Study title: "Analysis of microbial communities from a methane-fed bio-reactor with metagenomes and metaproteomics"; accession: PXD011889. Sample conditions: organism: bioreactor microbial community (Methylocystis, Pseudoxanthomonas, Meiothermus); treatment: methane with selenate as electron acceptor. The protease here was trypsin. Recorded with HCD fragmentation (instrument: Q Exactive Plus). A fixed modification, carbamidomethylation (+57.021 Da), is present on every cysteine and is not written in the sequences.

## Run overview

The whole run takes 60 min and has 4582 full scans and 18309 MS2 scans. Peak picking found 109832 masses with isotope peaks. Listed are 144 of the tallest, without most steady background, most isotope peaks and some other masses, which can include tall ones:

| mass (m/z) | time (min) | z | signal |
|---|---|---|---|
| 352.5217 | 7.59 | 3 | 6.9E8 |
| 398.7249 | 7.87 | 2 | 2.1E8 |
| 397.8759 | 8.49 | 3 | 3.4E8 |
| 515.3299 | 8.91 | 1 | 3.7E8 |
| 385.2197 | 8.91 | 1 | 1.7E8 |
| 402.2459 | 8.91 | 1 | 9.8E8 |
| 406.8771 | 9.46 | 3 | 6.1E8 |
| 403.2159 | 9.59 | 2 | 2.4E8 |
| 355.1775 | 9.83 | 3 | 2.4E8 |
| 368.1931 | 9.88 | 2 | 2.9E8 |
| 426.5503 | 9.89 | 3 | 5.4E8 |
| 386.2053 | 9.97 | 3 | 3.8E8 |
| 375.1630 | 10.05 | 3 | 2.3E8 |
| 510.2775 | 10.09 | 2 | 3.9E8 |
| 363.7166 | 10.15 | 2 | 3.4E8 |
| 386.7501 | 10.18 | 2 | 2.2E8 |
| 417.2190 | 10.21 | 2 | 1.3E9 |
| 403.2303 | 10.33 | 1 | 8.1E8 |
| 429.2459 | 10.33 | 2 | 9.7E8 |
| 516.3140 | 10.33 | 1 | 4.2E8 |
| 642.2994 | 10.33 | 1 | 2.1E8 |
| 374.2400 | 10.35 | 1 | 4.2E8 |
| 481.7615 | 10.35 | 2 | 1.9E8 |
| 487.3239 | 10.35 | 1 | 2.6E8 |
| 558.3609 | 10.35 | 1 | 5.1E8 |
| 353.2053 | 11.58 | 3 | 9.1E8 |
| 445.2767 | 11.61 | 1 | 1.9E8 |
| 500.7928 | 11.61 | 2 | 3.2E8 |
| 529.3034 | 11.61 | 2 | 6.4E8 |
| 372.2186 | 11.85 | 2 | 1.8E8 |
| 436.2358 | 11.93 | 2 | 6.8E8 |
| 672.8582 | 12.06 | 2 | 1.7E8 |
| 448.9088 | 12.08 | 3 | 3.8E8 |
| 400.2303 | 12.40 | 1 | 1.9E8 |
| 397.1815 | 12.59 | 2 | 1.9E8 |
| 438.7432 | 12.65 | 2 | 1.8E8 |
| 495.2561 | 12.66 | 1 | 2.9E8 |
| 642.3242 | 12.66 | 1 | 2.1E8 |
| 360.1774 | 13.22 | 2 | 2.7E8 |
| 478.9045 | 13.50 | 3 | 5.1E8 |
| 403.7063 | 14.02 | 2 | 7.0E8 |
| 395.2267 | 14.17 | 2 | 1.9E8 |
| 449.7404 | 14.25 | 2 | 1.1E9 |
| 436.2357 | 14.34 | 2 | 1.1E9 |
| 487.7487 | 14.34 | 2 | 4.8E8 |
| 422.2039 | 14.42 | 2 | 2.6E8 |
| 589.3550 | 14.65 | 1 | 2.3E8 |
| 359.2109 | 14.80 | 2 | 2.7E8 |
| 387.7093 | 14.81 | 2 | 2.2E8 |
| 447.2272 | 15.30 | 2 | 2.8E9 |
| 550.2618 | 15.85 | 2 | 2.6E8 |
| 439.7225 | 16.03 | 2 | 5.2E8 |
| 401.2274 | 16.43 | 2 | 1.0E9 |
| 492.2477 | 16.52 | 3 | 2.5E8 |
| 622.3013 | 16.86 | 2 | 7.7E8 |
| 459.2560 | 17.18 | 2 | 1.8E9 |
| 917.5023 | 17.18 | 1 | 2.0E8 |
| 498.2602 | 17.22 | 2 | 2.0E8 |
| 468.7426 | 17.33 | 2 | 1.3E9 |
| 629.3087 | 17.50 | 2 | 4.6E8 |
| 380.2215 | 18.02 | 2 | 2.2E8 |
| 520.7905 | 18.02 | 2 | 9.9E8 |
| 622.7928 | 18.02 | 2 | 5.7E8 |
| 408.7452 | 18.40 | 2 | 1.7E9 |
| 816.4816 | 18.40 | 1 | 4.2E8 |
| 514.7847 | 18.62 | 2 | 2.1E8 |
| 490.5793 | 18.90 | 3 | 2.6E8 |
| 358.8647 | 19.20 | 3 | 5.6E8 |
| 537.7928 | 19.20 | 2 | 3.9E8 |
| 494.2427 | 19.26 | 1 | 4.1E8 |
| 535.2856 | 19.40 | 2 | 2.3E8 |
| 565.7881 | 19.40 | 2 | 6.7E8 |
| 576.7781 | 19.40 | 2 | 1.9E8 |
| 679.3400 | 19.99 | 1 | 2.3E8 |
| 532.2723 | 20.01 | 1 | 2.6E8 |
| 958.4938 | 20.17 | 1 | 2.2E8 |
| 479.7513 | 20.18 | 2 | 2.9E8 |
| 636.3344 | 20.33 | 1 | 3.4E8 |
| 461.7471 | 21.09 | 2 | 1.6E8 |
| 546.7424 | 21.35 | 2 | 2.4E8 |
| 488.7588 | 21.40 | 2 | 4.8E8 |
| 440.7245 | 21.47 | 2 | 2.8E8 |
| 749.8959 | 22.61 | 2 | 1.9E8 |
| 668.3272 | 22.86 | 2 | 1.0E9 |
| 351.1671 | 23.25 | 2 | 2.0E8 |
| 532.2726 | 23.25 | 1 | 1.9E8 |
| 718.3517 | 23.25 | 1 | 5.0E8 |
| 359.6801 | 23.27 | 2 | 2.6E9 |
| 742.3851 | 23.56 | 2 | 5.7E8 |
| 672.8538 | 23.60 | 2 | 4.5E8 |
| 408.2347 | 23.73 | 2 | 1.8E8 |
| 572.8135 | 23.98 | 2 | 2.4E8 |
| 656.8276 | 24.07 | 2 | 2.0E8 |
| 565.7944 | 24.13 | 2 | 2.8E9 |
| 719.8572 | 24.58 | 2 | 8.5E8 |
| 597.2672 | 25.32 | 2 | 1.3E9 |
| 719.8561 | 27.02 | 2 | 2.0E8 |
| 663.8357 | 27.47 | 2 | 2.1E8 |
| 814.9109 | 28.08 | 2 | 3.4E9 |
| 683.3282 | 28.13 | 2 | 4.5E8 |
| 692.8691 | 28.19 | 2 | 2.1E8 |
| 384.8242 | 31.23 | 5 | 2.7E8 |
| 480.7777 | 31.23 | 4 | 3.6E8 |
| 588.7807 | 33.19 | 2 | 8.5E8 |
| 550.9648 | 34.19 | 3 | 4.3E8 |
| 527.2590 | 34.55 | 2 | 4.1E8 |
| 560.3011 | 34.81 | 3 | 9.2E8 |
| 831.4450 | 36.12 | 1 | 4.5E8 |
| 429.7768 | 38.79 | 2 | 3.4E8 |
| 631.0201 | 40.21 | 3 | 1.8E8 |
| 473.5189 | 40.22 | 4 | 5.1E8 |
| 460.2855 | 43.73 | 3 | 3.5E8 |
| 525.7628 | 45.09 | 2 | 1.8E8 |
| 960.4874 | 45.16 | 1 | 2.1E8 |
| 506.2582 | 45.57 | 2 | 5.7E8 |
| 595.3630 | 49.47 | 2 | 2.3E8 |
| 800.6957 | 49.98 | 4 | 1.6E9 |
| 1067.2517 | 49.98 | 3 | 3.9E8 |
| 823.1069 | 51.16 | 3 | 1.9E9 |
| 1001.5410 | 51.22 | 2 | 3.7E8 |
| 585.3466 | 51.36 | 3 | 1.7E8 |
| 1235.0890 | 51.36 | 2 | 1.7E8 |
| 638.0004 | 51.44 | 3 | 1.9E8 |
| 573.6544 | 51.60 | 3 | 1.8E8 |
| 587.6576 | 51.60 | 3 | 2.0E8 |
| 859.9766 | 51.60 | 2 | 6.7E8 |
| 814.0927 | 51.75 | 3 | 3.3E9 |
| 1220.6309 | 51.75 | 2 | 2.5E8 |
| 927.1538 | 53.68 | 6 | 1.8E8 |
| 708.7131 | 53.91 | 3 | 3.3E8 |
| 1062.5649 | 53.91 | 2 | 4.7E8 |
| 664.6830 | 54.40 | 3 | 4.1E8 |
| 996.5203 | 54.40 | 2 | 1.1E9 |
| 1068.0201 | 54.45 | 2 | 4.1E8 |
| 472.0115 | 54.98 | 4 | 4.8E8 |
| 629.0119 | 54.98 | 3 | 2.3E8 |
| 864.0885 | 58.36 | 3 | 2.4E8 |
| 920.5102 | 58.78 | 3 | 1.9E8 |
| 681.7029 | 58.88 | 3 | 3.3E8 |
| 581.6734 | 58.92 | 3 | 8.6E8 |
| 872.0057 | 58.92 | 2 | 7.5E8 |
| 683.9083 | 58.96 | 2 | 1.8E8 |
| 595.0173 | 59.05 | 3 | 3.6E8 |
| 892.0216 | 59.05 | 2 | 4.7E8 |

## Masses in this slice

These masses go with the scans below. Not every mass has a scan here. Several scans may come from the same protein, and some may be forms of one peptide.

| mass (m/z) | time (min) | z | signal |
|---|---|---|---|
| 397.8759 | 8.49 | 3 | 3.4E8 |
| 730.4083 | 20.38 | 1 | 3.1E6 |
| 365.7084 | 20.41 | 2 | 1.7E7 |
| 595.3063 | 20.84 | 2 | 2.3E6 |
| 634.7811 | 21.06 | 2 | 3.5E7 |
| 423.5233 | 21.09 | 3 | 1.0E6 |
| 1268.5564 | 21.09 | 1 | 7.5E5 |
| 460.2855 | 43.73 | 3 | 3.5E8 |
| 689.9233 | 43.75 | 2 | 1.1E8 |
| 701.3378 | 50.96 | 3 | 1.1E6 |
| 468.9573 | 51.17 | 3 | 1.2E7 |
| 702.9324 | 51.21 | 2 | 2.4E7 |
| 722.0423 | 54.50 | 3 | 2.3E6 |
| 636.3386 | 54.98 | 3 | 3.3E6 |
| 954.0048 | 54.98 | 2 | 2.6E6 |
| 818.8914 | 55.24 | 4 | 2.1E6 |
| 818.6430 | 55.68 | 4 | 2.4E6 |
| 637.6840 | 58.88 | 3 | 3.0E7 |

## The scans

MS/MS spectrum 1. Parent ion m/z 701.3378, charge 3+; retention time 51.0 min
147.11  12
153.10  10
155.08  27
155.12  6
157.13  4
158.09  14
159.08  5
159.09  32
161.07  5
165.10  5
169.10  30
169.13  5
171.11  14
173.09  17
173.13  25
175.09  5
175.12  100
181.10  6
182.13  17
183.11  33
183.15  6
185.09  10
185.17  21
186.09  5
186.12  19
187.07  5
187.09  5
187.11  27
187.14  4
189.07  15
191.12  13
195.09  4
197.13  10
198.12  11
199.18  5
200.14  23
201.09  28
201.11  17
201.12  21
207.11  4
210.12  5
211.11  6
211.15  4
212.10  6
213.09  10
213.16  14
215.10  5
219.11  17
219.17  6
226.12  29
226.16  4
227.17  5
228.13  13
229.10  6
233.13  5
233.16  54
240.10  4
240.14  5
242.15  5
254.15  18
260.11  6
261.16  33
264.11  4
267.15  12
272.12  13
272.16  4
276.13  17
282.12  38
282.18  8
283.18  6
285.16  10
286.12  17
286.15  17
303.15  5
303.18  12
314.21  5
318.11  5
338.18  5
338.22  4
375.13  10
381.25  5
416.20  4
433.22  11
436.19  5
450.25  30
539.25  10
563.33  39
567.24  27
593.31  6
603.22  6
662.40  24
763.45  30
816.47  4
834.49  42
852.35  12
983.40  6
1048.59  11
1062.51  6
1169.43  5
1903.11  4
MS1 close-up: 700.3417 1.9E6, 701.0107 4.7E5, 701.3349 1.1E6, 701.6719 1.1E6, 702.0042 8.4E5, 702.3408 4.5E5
Sequence: SGHPGMPMGMADVATVLFQR - secure
Ion assignments: 175.12 [y1] | 834.49 [y7] | 563.33 [y4] | 282.12 [b3] | 450.25 [y3] | 763.45 [y6] | 567.24 [b6] | 662.40 [y5] | 254.15 [internal-VAT-H2O] | 286.12 [internal-PGM] | 286.15 [y2-NH3] | 158.09 [y1-NH3] | 303.18 [y2] | 852.35 [b9] | 1048.59 [y9] | 433.22 [y3-NH3] | 375.13 [internal-GMAD] | 260.11 [internal-GMA] | 983.40 [b10] | 436.19 [b5] | 318.11 [internal-MAD] | 314.21 [internal-TVL] | 272.16 [internal-VAT] | 264.11 [b3-H2O] | 816.47 [y7-H2O]

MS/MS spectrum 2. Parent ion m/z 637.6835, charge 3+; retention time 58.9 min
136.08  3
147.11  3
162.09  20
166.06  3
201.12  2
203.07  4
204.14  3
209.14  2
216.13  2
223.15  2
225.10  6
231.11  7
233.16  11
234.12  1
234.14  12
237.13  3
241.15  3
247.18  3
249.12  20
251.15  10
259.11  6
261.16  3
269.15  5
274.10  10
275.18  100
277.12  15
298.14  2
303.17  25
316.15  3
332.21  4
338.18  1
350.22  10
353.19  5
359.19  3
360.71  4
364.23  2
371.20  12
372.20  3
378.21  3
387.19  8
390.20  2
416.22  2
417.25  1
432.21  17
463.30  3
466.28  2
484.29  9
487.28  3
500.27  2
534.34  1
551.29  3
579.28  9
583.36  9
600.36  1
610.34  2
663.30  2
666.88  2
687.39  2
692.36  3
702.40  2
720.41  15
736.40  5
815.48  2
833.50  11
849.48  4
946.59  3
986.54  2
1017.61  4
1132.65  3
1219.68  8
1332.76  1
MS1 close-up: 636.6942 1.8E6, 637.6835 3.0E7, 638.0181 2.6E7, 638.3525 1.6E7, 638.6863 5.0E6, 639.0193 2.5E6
Sequence: [+26.0157]-YLEFISDAIIHVLHSK - probable
Ion assignments: 275.18 [a2] | 303.17 [b2] | 249.12 [internal-EF-CO] | 162.09 [a1] | 432.21 [b3] | 720.41 [y6] | 277.12 [internal-EF] | 371.20 [y3] | 234.14 [y2] | 233.16 [internal-FI-CO] | 833.50 [y7] | 274.10 [internal-SDA] | 251.15 [internal-IH] | 350.22 [internal-IHV] | 484.29 [y4] | 579.28 [b4] | 583.36 [y5] | 1219.68 [y11] | 387.19 [internal-ISDA] | 259.11 [internal-EF-H2O] | 225.10 [internal-HS] | 353.19 [y3-H2O] | 203.07 [internal-SD] | 360.71 [y6(2+)] | 1017.61 [y9] | 261.16 [internal-FI] | 136.08 [imm. Y] | 237.13 [internal-HV] | 316.15 [internal-ISD] | 147.11 [y1] | 946.59 [y8] | 692.36 [b5] | 463.30 [internal-IIHV] | 551.29 [a4] | 1132.65 [y10] | 487.28 [internal-HVLH] | 216.13 [y2-H2O] | 298.14 [internal-ISD-H2O] | 815.48 [y7-H2O] | 702.40 [y6-H2O] | 666.88 [y12(2+)] | 610.34 [y11(2+)] | 201.12 [internal-IS] | 466.28 [y4-H2O] | 223.15 [internal-IH-CO] | 209.14 [internal-HV-CO] | 390.20 [internal-LEF] | 364.23 [internal-IIH] | 1332.76 [y12] | 338.18 [internal-LHS] | 417.25 [y7(2+)]

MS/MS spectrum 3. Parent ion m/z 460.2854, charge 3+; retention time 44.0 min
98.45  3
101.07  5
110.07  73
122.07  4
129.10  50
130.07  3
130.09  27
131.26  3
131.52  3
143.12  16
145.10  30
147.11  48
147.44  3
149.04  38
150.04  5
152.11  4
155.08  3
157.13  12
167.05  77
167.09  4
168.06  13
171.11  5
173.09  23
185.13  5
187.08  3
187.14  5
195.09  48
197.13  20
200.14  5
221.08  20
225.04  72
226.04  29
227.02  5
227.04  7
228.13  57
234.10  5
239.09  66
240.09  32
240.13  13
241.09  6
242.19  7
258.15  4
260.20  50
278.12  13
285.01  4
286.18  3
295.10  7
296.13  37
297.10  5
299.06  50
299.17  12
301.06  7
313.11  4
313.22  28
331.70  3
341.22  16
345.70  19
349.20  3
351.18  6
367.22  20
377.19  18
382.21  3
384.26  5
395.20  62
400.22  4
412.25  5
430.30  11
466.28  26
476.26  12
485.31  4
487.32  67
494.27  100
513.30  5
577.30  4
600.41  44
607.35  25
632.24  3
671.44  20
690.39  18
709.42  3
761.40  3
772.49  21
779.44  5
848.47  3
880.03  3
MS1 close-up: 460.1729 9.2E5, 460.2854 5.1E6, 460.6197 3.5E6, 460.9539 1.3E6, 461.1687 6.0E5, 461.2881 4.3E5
Sequence: HGTVVLTALGGILK - secure
Ion assignments: 494.27 [b5] | 110.07 [imm. H] | 487.32 [y5] | 395.20 [b4] | 228.13 [internal-LGG] | 129.10 [y1-H2O] | 260.20 [y2] | 195.09 [b2] | 147.11 [y1] | 600.41 [y6] | 296.13 [b3] | 145.10 [internal-TA-CO] | 130.09 [y1-NH3] | 466.28 [a5] | 607.35 [b6] | 173.09 [internal-TA] | 772.49 [y8] | 671.44 [y7] | 345.70 [b7-H2O(2+)] | 690.39 [b7-H2O] | 377.19 [b4-H2O] | 341.22 [internal-LGGI] | 143.12 [internal-LG-CO] | 278.12 [b3-H2O] | 240.13 [internal-GTV-H2O] | 157.13 [internal-AL-CO] | 476.26 [b5-H2O] | 299.17 [internal-ALGG] | 430.30 [y4] | 242.19 [y2-H2O] | 779.44 [b8] | 185.13 [internal-AL] | 171.11 [internal-LG] | 187.14 [y3(2+)] | 167.09 [a2] | 258.15 [internal-GTV] | 286.18 [internal-LTA] | 155.08 [internal-TA-H2O]

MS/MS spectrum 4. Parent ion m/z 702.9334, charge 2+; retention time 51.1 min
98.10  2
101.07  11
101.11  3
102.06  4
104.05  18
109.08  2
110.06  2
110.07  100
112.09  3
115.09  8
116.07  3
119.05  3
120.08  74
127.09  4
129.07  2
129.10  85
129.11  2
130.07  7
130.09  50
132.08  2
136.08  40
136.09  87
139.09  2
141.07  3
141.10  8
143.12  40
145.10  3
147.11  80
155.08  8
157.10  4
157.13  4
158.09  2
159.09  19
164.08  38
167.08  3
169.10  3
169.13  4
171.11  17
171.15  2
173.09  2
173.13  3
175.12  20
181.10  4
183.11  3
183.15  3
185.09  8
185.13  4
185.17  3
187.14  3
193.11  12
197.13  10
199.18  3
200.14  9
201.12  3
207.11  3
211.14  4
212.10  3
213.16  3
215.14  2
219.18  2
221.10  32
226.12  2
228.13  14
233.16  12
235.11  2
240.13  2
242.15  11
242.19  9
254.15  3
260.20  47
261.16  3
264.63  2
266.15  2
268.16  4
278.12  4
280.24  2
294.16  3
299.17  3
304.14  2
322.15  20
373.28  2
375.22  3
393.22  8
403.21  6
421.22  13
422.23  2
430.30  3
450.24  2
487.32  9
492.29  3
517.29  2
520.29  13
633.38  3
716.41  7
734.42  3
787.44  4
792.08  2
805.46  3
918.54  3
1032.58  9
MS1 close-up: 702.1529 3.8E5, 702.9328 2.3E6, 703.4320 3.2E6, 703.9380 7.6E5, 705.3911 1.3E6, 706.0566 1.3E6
Relative to scan 3, the neutral mass is about 26.02 Da heavier. Recurring here: scan 3's y1, y2, y4 and y5. Moved by the same mass: scan 3's b2 to 221.10, b3 to 322.15, b4 to 421.22, b5 to 520.29, b6 to 633.38.
Sequence: [+26.0157]-HGTVVLTALGGILK - favoured
Ion assignments: 110.07 [imm. H] | 136.09 [a1] | 129.10 [y1-H2O] | 147.11 [y1] | 130.09 [y1-NH3] | 260.20 [y2] | 143.12 [internal-LG-CO] | 164.08 [b1] | 221.10 [b2] | 322.15 [b3] | 171.11 [internal-LG] | 228.13 [internal-LGG] | 421.22 [b4] | 520.29 [b5] | 193.11 [a2] | 242.15 [internal-ALG] | 197.13 [internal-LT-H2O] | 487.32 [y5] | 242.19 [y2-H2O] | 1032.58 [b11] | 155.08 [internal-TA-H2O] | 393.22 [a4] | 716.41 [b7-H2O] | 403.21 [b4-H2O] | 185.13 [internal-AL] | 157.13 [internal-AL-CO] | 101.11 [imm. K] | 633.38 [b6] | 430.30 [y4] | 201.12 [internal-TV] | 173.13 [internal-TV-CO] | 299.17 [internal-ALGG] | 805.46 [b8] | 145.10 [internal-TA-CO] | 213.16 [internal-VL] | 492.29 [a5] | 294.16 [a3] | 187.14 [internal-LT-CO] | 734.42 [b7] | 185.17 [internal-VL-CO] | 183.11 [internal-TV-H2O] | 918.54 [b9] | 173.09 [internal-TA] | 304.14 [b3-H2O] | 215.14 [internal-LT] | 373.28 [y3]

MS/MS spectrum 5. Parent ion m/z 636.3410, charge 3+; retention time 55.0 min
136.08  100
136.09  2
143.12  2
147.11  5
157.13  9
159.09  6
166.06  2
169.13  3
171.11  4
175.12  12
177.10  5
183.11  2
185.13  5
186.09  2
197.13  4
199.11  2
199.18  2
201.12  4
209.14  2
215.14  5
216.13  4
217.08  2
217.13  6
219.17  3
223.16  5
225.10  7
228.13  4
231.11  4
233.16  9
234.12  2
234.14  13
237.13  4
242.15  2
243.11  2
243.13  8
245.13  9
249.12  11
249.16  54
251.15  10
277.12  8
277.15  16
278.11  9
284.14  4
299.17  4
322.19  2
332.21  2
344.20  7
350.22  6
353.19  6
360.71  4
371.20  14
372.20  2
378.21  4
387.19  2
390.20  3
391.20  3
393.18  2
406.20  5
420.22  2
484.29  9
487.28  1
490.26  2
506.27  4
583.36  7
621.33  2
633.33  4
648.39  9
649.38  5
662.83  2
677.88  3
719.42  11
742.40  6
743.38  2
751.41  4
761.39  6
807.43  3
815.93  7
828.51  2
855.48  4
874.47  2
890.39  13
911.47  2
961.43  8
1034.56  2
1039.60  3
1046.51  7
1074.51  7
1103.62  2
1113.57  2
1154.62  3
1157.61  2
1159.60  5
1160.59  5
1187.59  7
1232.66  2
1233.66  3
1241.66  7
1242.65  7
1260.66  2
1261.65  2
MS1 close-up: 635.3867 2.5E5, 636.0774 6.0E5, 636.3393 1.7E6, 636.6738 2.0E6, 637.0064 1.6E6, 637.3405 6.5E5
Relative to scan 2, this peptide measures about 4.03 Da lighter. Recurring here: that scan's y1, y2, y3, y4, y5 and y6(2+).
Sequence: YLEFISDAIIHVLHSK, carrying a sodium ion in place of a proton (+21.982 Da) at an undetermined site - probable
Ion assignments: 136.08 [imm. Y] | 249.16 [a2] | 277.15 [b2] | 371.20 [y3] | 890.39 [b7] | 234.14 [y2] | 249.12 [internal-EF-CO] | 251.15 [internal-IH] | 484.29 [y4] | 157.13 [internal-AI-CO] | 961.43 [b8] | 243.13 [internal-LE] | 277.12 [internal-EF] | 225.10 [internal-HS] | 815.93 [y14(2+)] | 1074.51 [b9] | 583.36 [y5] | 1242.65 [y11 M+1] | 1241.66 [y11] | 1046.51 [a9] | 1187.59 [b10] | 350.22 [internal-IHV] | 353.19 [y3-H2O] | 742.40 [y13-H2O(2+)] | 185.13 [internal-AI] | 147.11 [y1] | 1159.60 [a10] | 215.14 [internal-LE-CO] | 406.20 [b3] | 177.10 [y3-H2O(2+)] | 223.16 [internal-IH-CO] | 216.13 [y2-H2O] | 751.41 [y13(2+)] | 360.71 [y6(2+)] | 237.13 [internal-HV] | 201.12 [internal-IS] | 677.88 [y12(2+)] | 390.20 [internal-LEF] | 621.33 [y11(2+)] | 183.11 [internal-IS-H2O] | 209.14 [internal-HV-CO] | 662.83 [b11(2+)] | 487.28 [internal-HVLH]

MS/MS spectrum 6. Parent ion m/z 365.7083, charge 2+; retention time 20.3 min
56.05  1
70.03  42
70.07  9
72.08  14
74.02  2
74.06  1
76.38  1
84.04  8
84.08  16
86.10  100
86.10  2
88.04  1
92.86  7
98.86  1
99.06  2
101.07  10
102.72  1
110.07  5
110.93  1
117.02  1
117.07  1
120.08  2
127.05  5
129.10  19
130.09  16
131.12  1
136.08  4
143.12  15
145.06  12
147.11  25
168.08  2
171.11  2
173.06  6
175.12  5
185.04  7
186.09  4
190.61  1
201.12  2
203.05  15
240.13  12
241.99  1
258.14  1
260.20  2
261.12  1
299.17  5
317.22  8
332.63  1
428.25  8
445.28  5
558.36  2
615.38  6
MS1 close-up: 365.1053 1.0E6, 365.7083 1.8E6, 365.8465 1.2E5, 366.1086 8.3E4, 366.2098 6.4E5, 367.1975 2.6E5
Sequence: DGLQGLK - probable
Ion assignments: 86.10 [imm. L/I] | 147.11 [y1] | 129.10 [y1-H2O] | 130.09 [y1-NH3] | 84.08 [imm. K-NH3] | 143.12 [internal-GL-CO] | 145.06 [a2] | 101.07 [imm. Q] | 428.25 [y4-NH3] | 84.04 [imm. Q-NH3] | 317.22 [y3] | 173.06 [b2] | 615.38 [y6] | 299.17 [internal-GLQ] | 445.28 [y4] | 186.09 [internal-QG] | 171.11 [internal-GL] | 558.36 [y5] | 260.20 [y2] | 258.14 [a3] | 88.04 [a1]

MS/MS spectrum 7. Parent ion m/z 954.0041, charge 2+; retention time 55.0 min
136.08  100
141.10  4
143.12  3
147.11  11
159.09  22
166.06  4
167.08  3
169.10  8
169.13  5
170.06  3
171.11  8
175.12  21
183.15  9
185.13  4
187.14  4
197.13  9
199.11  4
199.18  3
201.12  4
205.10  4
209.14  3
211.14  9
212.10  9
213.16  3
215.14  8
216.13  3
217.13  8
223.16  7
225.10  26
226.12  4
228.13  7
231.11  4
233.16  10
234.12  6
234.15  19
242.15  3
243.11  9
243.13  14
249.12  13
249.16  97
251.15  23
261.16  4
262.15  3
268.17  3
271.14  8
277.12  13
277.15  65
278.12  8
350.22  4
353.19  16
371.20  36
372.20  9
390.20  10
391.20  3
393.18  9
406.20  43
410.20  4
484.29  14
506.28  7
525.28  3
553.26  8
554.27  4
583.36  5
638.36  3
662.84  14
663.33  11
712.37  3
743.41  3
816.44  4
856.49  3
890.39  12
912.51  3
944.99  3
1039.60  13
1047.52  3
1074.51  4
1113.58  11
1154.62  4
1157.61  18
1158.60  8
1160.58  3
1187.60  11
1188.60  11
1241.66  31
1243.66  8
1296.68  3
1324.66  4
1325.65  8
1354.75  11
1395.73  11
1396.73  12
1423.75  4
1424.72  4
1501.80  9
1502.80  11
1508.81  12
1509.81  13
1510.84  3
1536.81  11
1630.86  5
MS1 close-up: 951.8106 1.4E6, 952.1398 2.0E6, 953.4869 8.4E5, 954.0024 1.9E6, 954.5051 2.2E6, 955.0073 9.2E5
The same neutral mass as scan 5, in a different charge state and at about the same time. The peaks in common include scan 5's b10, b11(2+), y1, y2, y3, y4, y5 and y11.
Sequence: YLEFISDAIIHVLHSK with a sodium ion in place of a proton (+21.982 Da) (unlocalised) - probable
Ion assignments: 136.08 [imm. Y] | 249.16 [a2] | 277.15 [b2] | 406.20 [b3] | 371.20 [y3] | 1241.66 [y11] | 225.10 [internal-HS] | 251.15 [internal-IH] | 234.15 [y2] | 353.19 [y3-H2O] | 662.84 [b11(2+)] | 484.29 [y4] | 243.13 [internal-LE] | 249.12 [internal-EF-CO] | 277.12 [internal-EF] | 1509.81 [a13 M+1] | 890.39 [b7] | 1508.81 [a13] | 1502.80 [y13 M+1] | 1536.81 [b13] | 1354.75 [y12] | 1188.60 [b10 M+1] | 1187.60 [b10] | 147.11 [y1] | 233.16 [internal-FI-CO] | 390.20 [internal-LEF] | 1501.80 [y13] | 215.14 [internal-LE-CO] | 553.26 [b4] | 223.16 [internal-IH-CO] | 583.36 [y5] | 1630.86 [y14] | 261.16 [internal-FI] | 1154.62 [y10] | 185.13 [internal-AI] | 350.22 [internal-IHV] | 201.12 [internal-IS] | 1324.66 [b11] | 1074.51 [b9] | 712.37 [b12(2+)] | 216.13 [y2-H2O] | 213.16 [internal-VL]

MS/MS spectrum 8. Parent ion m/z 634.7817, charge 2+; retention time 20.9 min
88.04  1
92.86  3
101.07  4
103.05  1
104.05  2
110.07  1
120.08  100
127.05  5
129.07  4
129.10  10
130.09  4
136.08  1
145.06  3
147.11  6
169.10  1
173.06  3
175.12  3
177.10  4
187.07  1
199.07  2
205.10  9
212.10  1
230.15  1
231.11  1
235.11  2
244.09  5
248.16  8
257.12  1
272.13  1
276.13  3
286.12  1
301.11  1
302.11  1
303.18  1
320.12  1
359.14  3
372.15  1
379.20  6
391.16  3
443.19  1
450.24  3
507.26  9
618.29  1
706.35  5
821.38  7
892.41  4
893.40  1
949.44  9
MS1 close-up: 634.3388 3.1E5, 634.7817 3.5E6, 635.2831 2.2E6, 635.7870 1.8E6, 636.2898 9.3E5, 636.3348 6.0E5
Sequence: GDFGADAQGAMTK - secure
Ion assignments: 120.08 [imm. F] | 129.10 [y1-H2O] | 507.26 [y5] | 205.10 [internal-FG] | 949.44 [y10] | 248.16 [y2] | 821.38 [y8] | 147.11 [y1] | 379.20 [y3] | 706.35 [y7] | 244.09 [internal-GAD] | 101.07 [imm. Q] | 130.09 [y1-NH3] | 892.41 [y9] | 129.07 [internal-GA] | 177.10 [internal-FG-CO] | 173.06 [b2] | 145.06 [a2] | 359.14 [b4-H2O] | 276.13 [internal-FGA] | 391.16 [internal-DFGA] | 450.24 [y4] | 104.05 [imm. M] | 230.15 [y2-H2O] | 302.11 [b3-H2O] | 618.29 [y6-NH3] | 187.07 [internal-AD] | 257.12 [internal-AQG] | 372.15 [internal-DAQG] | 320.12 [b3] | 88.04 [imm. D]

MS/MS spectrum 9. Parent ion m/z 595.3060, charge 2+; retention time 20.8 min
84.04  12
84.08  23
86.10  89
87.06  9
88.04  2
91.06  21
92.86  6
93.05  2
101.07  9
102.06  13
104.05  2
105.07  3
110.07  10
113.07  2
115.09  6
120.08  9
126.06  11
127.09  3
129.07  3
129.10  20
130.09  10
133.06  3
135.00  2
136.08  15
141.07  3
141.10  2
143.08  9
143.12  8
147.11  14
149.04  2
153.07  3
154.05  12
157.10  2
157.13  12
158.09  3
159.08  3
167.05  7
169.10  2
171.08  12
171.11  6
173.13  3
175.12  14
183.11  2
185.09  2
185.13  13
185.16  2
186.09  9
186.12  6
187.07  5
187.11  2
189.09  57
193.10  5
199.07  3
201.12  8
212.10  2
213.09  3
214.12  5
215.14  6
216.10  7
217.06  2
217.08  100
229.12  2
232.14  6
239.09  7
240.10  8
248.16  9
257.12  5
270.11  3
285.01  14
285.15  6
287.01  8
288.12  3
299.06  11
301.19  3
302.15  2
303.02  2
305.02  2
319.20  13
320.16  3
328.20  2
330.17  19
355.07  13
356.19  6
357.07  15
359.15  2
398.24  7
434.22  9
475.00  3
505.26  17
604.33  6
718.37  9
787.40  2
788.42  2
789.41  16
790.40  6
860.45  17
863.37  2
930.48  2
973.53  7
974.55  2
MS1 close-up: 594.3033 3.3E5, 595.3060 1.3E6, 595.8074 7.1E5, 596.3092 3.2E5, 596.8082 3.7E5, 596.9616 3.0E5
Sequence: SELAANVADATK - secure
Ion assignments: 217.08 [b2] | 86.10 [imm. L/I] | 189.09 [a2] | 84.08 [imm. K-NH3] | 129.10 [y1-H2O] | 330.17 [b3] | 505.26 [y5] | 860.45 [y9] | 789.41 [y8] | 147.11 [y1] | 185.13 [internal-LA] | 319.20 [y3] | 102.06 [imm. E] | 157.13 [internal-LA-CO] | 84.04 [imm. E-H2O] | 130.09 [y1-NH3] | 718.37 [y7] | 186.09 [internal-AN] | 434.22 [y4] | 143.08 [internal-AA] | 87.06 [imm. N] | 248.16 [y2] | 143.12 [internal-VA-CO] | 973.53 [y10] | 186.12 [internal-NV-CO] | 604.33 [y6] | 115.09 [internal-AA-CO] | 356.19 [internal-AANV] | 171.11 [internal-VA] | 285.15 [internal-ANV] | 187.07 [internal-AD] | 257.12 [internal-AAN] | 214.12 [internal-NV] | 301.19 [y3-H2O] | 158.09 [internal-AN-CO] | 288.12 [internal-DAT] | 159.08 [internal-AD-CO] | 199.07 [b2-H2O] | 270.11 [internal-DAT-H2O] | 88.04 [imm. D] | 359.15 [internal-ADAT]

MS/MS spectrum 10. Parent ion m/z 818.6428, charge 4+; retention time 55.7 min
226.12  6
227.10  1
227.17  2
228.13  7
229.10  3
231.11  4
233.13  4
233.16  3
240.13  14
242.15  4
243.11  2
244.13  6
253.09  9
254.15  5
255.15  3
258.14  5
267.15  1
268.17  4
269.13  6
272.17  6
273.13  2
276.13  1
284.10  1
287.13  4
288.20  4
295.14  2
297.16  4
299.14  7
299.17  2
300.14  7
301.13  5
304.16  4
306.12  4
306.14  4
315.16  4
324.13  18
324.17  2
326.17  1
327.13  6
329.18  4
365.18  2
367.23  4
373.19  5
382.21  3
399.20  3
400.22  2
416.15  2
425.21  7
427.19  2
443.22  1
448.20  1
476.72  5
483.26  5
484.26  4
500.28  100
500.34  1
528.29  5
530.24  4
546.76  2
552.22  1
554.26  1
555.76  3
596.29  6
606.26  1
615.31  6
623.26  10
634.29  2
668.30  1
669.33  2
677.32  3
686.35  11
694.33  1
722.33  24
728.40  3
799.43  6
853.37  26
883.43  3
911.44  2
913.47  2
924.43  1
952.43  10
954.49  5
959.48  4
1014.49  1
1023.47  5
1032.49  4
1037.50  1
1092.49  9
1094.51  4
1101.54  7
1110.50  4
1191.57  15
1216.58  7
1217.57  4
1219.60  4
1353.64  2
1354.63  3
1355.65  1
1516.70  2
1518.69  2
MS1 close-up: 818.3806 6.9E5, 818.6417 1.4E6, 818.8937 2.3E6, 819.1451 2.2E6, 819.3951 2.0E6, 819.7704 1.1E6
Sequence: DAHPMAVMVASVGALSAFYHDSTNIADPVQ[+0.9840]R - secure
Ion assignments: 500.28 [y4] | 853.37 [b8] | 722.33 [b7] | 324.13 [b3] | 1191.57 [b12-H2O] | 240.13 [internal-VAS-H2O] | 686.35 [y6] | 952.43 [b9] | 623.26 [b6] | 1092.49 [b11-H2O] | 253.09 [internal-HD] | 300.14 [internal-PMA] | 1216.58 [y11] | 228.13 [internal-NI] | 1101.54 [y10] | 799.43 [y7] | 244.13 [internal-SVG] | 226.12 [internal-SVG-H2O] | 615.31 [y5] | 596.29 [b12-H2O(2+)] | 476.72 [b9(2+)] | 483.26 [y4-NH3] | 301.13 [internal-YH] | 1023.47 [b10] | 258.14 [internal-VAS] | 242.15 [internal-GAL] | 304.16 [y2] | 306.12 [b3-H2O] | 1110.50 [b11] | 530.24 [internal-PMAVM] | 231.11 [internal-VM] | 315.16 [internal-ASVG] | 329.18 [internal-TNI] | 306.14 [internal-SAF] | 287.13 [y2-NH3] | 677.32 [y12(2+)] | 399.20 [internal-PMAV] | 555.76 [b11(2+)] | 229.10 [internal-PM] | 427.19 [b8(2+)] | 1353.64 [y12] | 400.22 [y7(2+)] | 273.13 [internal-YH-CO] | 546.76 [b11-H2O(2+)] | 1516.70 [y13] | 299.17 [internal-NIA] | 913.47 [y8] | 669.33 [b14(2+)] | 326.17 [internal-PVQ[+0.9840]] | 552.22 [b5] | 448.20 [internal-FYH] | 694.33 [a7]

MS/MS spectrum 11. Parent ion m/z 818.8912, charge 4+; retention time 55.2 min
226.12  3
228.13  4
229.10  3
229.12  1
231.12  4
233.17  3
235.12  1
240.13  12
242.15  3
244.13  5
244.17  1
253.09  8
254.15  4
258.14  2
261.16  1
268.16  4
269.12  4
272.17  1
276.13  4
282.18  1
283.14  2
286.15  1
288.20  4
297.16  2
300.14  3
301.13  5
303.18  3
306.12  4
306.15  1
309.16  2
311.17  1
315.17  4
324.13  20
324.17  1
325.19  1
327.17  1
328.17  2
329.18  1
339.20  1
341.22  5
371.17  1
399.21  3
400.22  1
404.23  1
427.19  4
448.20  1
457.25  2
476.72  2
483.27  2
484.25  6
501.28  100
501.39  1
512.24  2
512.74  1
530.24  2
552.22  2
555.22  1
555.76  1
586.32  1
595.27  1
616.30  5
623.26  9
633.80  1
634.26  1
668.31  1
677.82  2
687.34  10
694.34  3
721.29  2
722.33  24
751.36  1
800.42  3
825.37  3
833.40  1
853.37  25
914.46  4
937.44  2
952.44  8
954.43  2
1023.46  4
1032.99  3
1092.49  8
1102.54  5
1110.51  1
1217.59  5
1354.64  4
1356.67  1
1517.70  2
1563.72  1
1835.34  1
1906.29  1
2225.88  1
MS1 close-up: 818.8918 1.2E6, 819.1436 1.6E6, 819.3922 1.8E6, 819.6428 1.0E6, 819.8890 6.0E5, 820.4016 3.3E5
Sequence: DAHPMAVMVASVGALSAFYHDSTNIADPTQR - secure
Ion assignments: 501.28 [y4] | 853.37 [b8] | 722.33 [b7] | 324.13 [b3] | 240.13 [internal-VAS-H2O] | 687.34 [y6] | 623.26 [b6] | 1092.49 [b11-H2O] | 253.09 [internal-HD] | 952.44 [b9] | 484.25 [y4-NH3] | 1217.59 [y11] | 341.22 [internal-VGAL] | 301.13 [internal-YH] | 616.30 [y5] | 244.13 [internal-SVG] | 1102.54 [y10] | 1023.46 [b10] | 427.19 [b8(2+)] | 1354.64 [y12] | 228.13 [internal-NI] | 306.12 [b3-H2O] | 315.17 [internal-ASVG] | 231.12 [internal-VM] | 914.46 [y8] | 303.18 [y2] | 300.14 [internal-PMA] | 399.21 [internal-PMAV] | 800.42 [y7] | 242.15 [internal-GAL] | 825.37 [a8] | 229.10 [internal-PM] | 226.12 [internal-SVG-H2O] | 530.24 [internal-PMAVM] | 677.82 [y12(2+)] | 309.16 [internal-PTQ-H2O] | 1517.70 [y13] | 483.27 [y4-H2O] | 476.72 [b9(2+)] | 552.22 [b5] | 258.14 [internal-VAS] | 512.24 [b10(2+)] | 595.27 [a6] | 1110.51 [b11] | 306.15 [internal-SAF] | 286.15 [y2-NH3] | 327.17 [internal-PTQ] | 400.22 [internal-TNIA] | 633.80 [b13(2+)] | 311.17 [internal-TNI-H2O] | 404.23 [y3] | 329.18 [internal-TNI] | 555.76 [b11(2+)] | 235.12 [internal-HP] | 448.20 [internal-FYH]

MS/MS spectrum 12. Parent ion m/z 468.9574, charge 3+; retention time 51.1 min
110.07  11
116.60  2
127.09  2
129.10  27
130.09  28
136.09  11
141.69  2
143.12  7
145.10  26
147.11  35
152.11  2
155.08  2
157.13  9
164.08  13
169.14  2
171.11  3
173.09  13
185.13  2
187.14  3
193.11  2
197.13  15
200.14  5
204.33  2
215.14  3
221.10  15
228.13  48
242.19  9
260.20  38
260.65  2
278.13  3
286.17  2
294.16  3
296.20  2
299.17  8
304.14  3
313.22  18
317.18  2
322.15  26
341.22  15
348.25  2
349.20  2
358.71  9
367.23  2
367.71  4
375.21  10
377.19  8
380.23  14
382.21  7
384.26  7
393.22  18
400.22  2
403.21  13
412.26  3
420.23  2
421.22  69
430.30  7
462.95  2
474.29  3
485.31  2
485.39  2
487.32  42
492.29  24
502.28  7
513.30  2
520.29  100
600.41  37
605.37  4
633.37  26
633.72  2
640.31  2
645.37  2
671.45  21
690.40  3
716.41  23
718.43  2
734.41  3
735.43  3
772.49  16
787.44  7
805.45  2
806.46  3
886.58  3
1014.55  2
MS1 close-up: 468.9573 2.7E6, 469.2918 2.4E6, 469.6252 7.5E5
Relative to scan 3, this peptide measures about 26.02 Da heavier. The peaks in common include that scan's y1, y2, y3(2+), y4, y5, y6, y7 and y8. Shifted by that mass: that scan's b2 to 221.10, b3 to 322.15, b4 to 421.22, b5 to 520.29, b6 to 633.37.
Sequence: [+26.0157]-HGTVVLTALGGILK - favoured
Ion assignments: 520.29 [b5] | 421.22 [b4] | 228.13 [internal-LGG] | 487.32 [y5] | 260.20 [y2] | 600.41 [y6] | 147.11 [y1] | 130.09 [y1-NH3] | 129.10 [y1-H2O] | 633.37 [b6] | 322.15 [b3] | 145.10 [internal-TA-CO] | 492.29 [a5] | 716.41 [b7-H2O] | 671.45 [y7] | 393.22 [a4] | 772.49 [y8] | 197.13 [internal-LT-H2O] | 341.22 [internal-LGGI] | 221.10 [b2] | 173.09 [internal-TA] | 403.21 [b4-H2O] | 164.08 [b1] | 110.07 [imm. H] | 136.09 [a1] | 157.13 [internal-AL-CO] | 242.19 [y2-H2O] | 358.71 [b7-H2O(2+)] | 299.17 [internal-ALGG] | 502.28 [b5-H2O] | 430.30 [y4] | 787.44 [b8-H2O] | 143.12 [internal-LG-CO] | 367.71 [b7(2+)] | 605.37 [a6] | 187.14 [y3(2+)] | 215.14 [internal-LT] | 304.14 [b3-H2O] | 734.41 [b7] | 171.11 [internal-LG] | 294.16 [a3] | 805.45 [b8] | 185.13 [internal-AL] | 462.95 [parent-H2O(3+)] | 260.65 [b5(2+)] | 286.17 [internal-LTA] | 193.11 [a2] | 155.08 [internal-TA-H2O]

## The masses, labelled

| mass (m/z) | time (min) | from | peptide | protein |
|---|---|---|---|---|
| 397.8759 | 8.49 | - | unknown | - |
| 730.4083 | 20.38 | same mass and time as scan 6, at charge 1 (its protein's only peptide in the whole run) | DGLQGLK | SRPBCC family protein (A0ABX6EGT5) (rests on one peptide) |
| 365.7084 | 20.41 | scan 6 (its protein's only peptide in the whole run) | DGLQGLK | SRPBCC family protein (A0ABX6EGT5) (rests on one peptide) |
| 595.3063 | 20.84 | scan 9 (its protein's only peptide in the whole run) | SELAANVADATK | Class I poly(R)-hydroxyalkanoic acid synthase (A0A9W6GRZ2) (rests on one peptide) |
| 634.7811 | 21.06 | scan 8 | GDFGADAQGAMTK | MB of Equus caballus, a contaminant |
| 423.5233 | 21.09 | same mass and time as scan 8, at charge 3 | GDFGADAQGAMTK | MB of Equus caballus, a contaminant |
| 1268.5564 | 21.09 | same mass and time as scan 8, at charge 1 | GDFGADAQGAMTK | MB of Equus caballus, a contaminant |
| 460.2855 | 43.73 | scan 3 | HGTVVLTALGGILK | MB of Equus caballus, a contaminant |
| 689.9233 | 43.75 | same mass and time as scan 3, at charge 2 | HGTVVLTALGGILK | MB of Equus caballus, a contaminant |
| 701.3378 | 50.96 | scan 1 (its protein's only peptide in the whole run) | SGHPGMPMGMADVATVLFQR | a variant or close relative of tkt (rests on one peptide) |
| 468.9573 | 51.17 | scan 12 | [+26.0157]-HGTVVLTALGGILK (uncertain) | MB of Equus caballus, a contaminant, if the peptide is right |
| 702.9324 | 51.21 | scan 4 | [+26.0157]-HGTVVLTALGGILK (uncertain) | MB of Equus caballus, a contaminant, if the peptide is right |
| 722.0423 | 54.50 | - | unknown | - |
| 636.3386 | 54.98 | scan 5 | YLEFISDAIIHVLHSK plus a sodium ion in place of a proton (+21.982 Da), site not determined | MB of Equus caballus, a contaminant |
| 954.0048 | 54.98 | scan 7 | YLEFISDAIIHVLHSK and a sodium ion in place of a proton (+21.982 Da), position not fixed by the fragments | MB of Equus caballus, a contaminant |
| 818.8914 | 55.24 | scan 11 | DAHPMAVMVASVGALSAFYHDSTNIADPTQR | a variant or close relative of gltA |
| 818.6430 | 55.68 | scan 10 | DAHPMAVMVASVGALSAFYHDSTNIADPVQ[+0.9840]R | gltA |
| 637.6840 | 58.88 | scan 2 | [+26.0157]-YLEFISDAIIHVLHSK | MB of Equus caballus, a contaminant |

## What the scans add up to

- Scans 2, 3, 5, 7 and 8: 3 peptides of Myoglobin (MB, P68082, Equus caballus), a common contaminant. These scans cover residues 65-78, 104-119 and 122-134 of its 154 residues. Scans 4 and 12 may belong here too.
- Scans 10 and 11: 2 peptides of Citrate synthase (gltA, A0A9W6GSQ0, Methylocystis echinoides) or of its close relatives.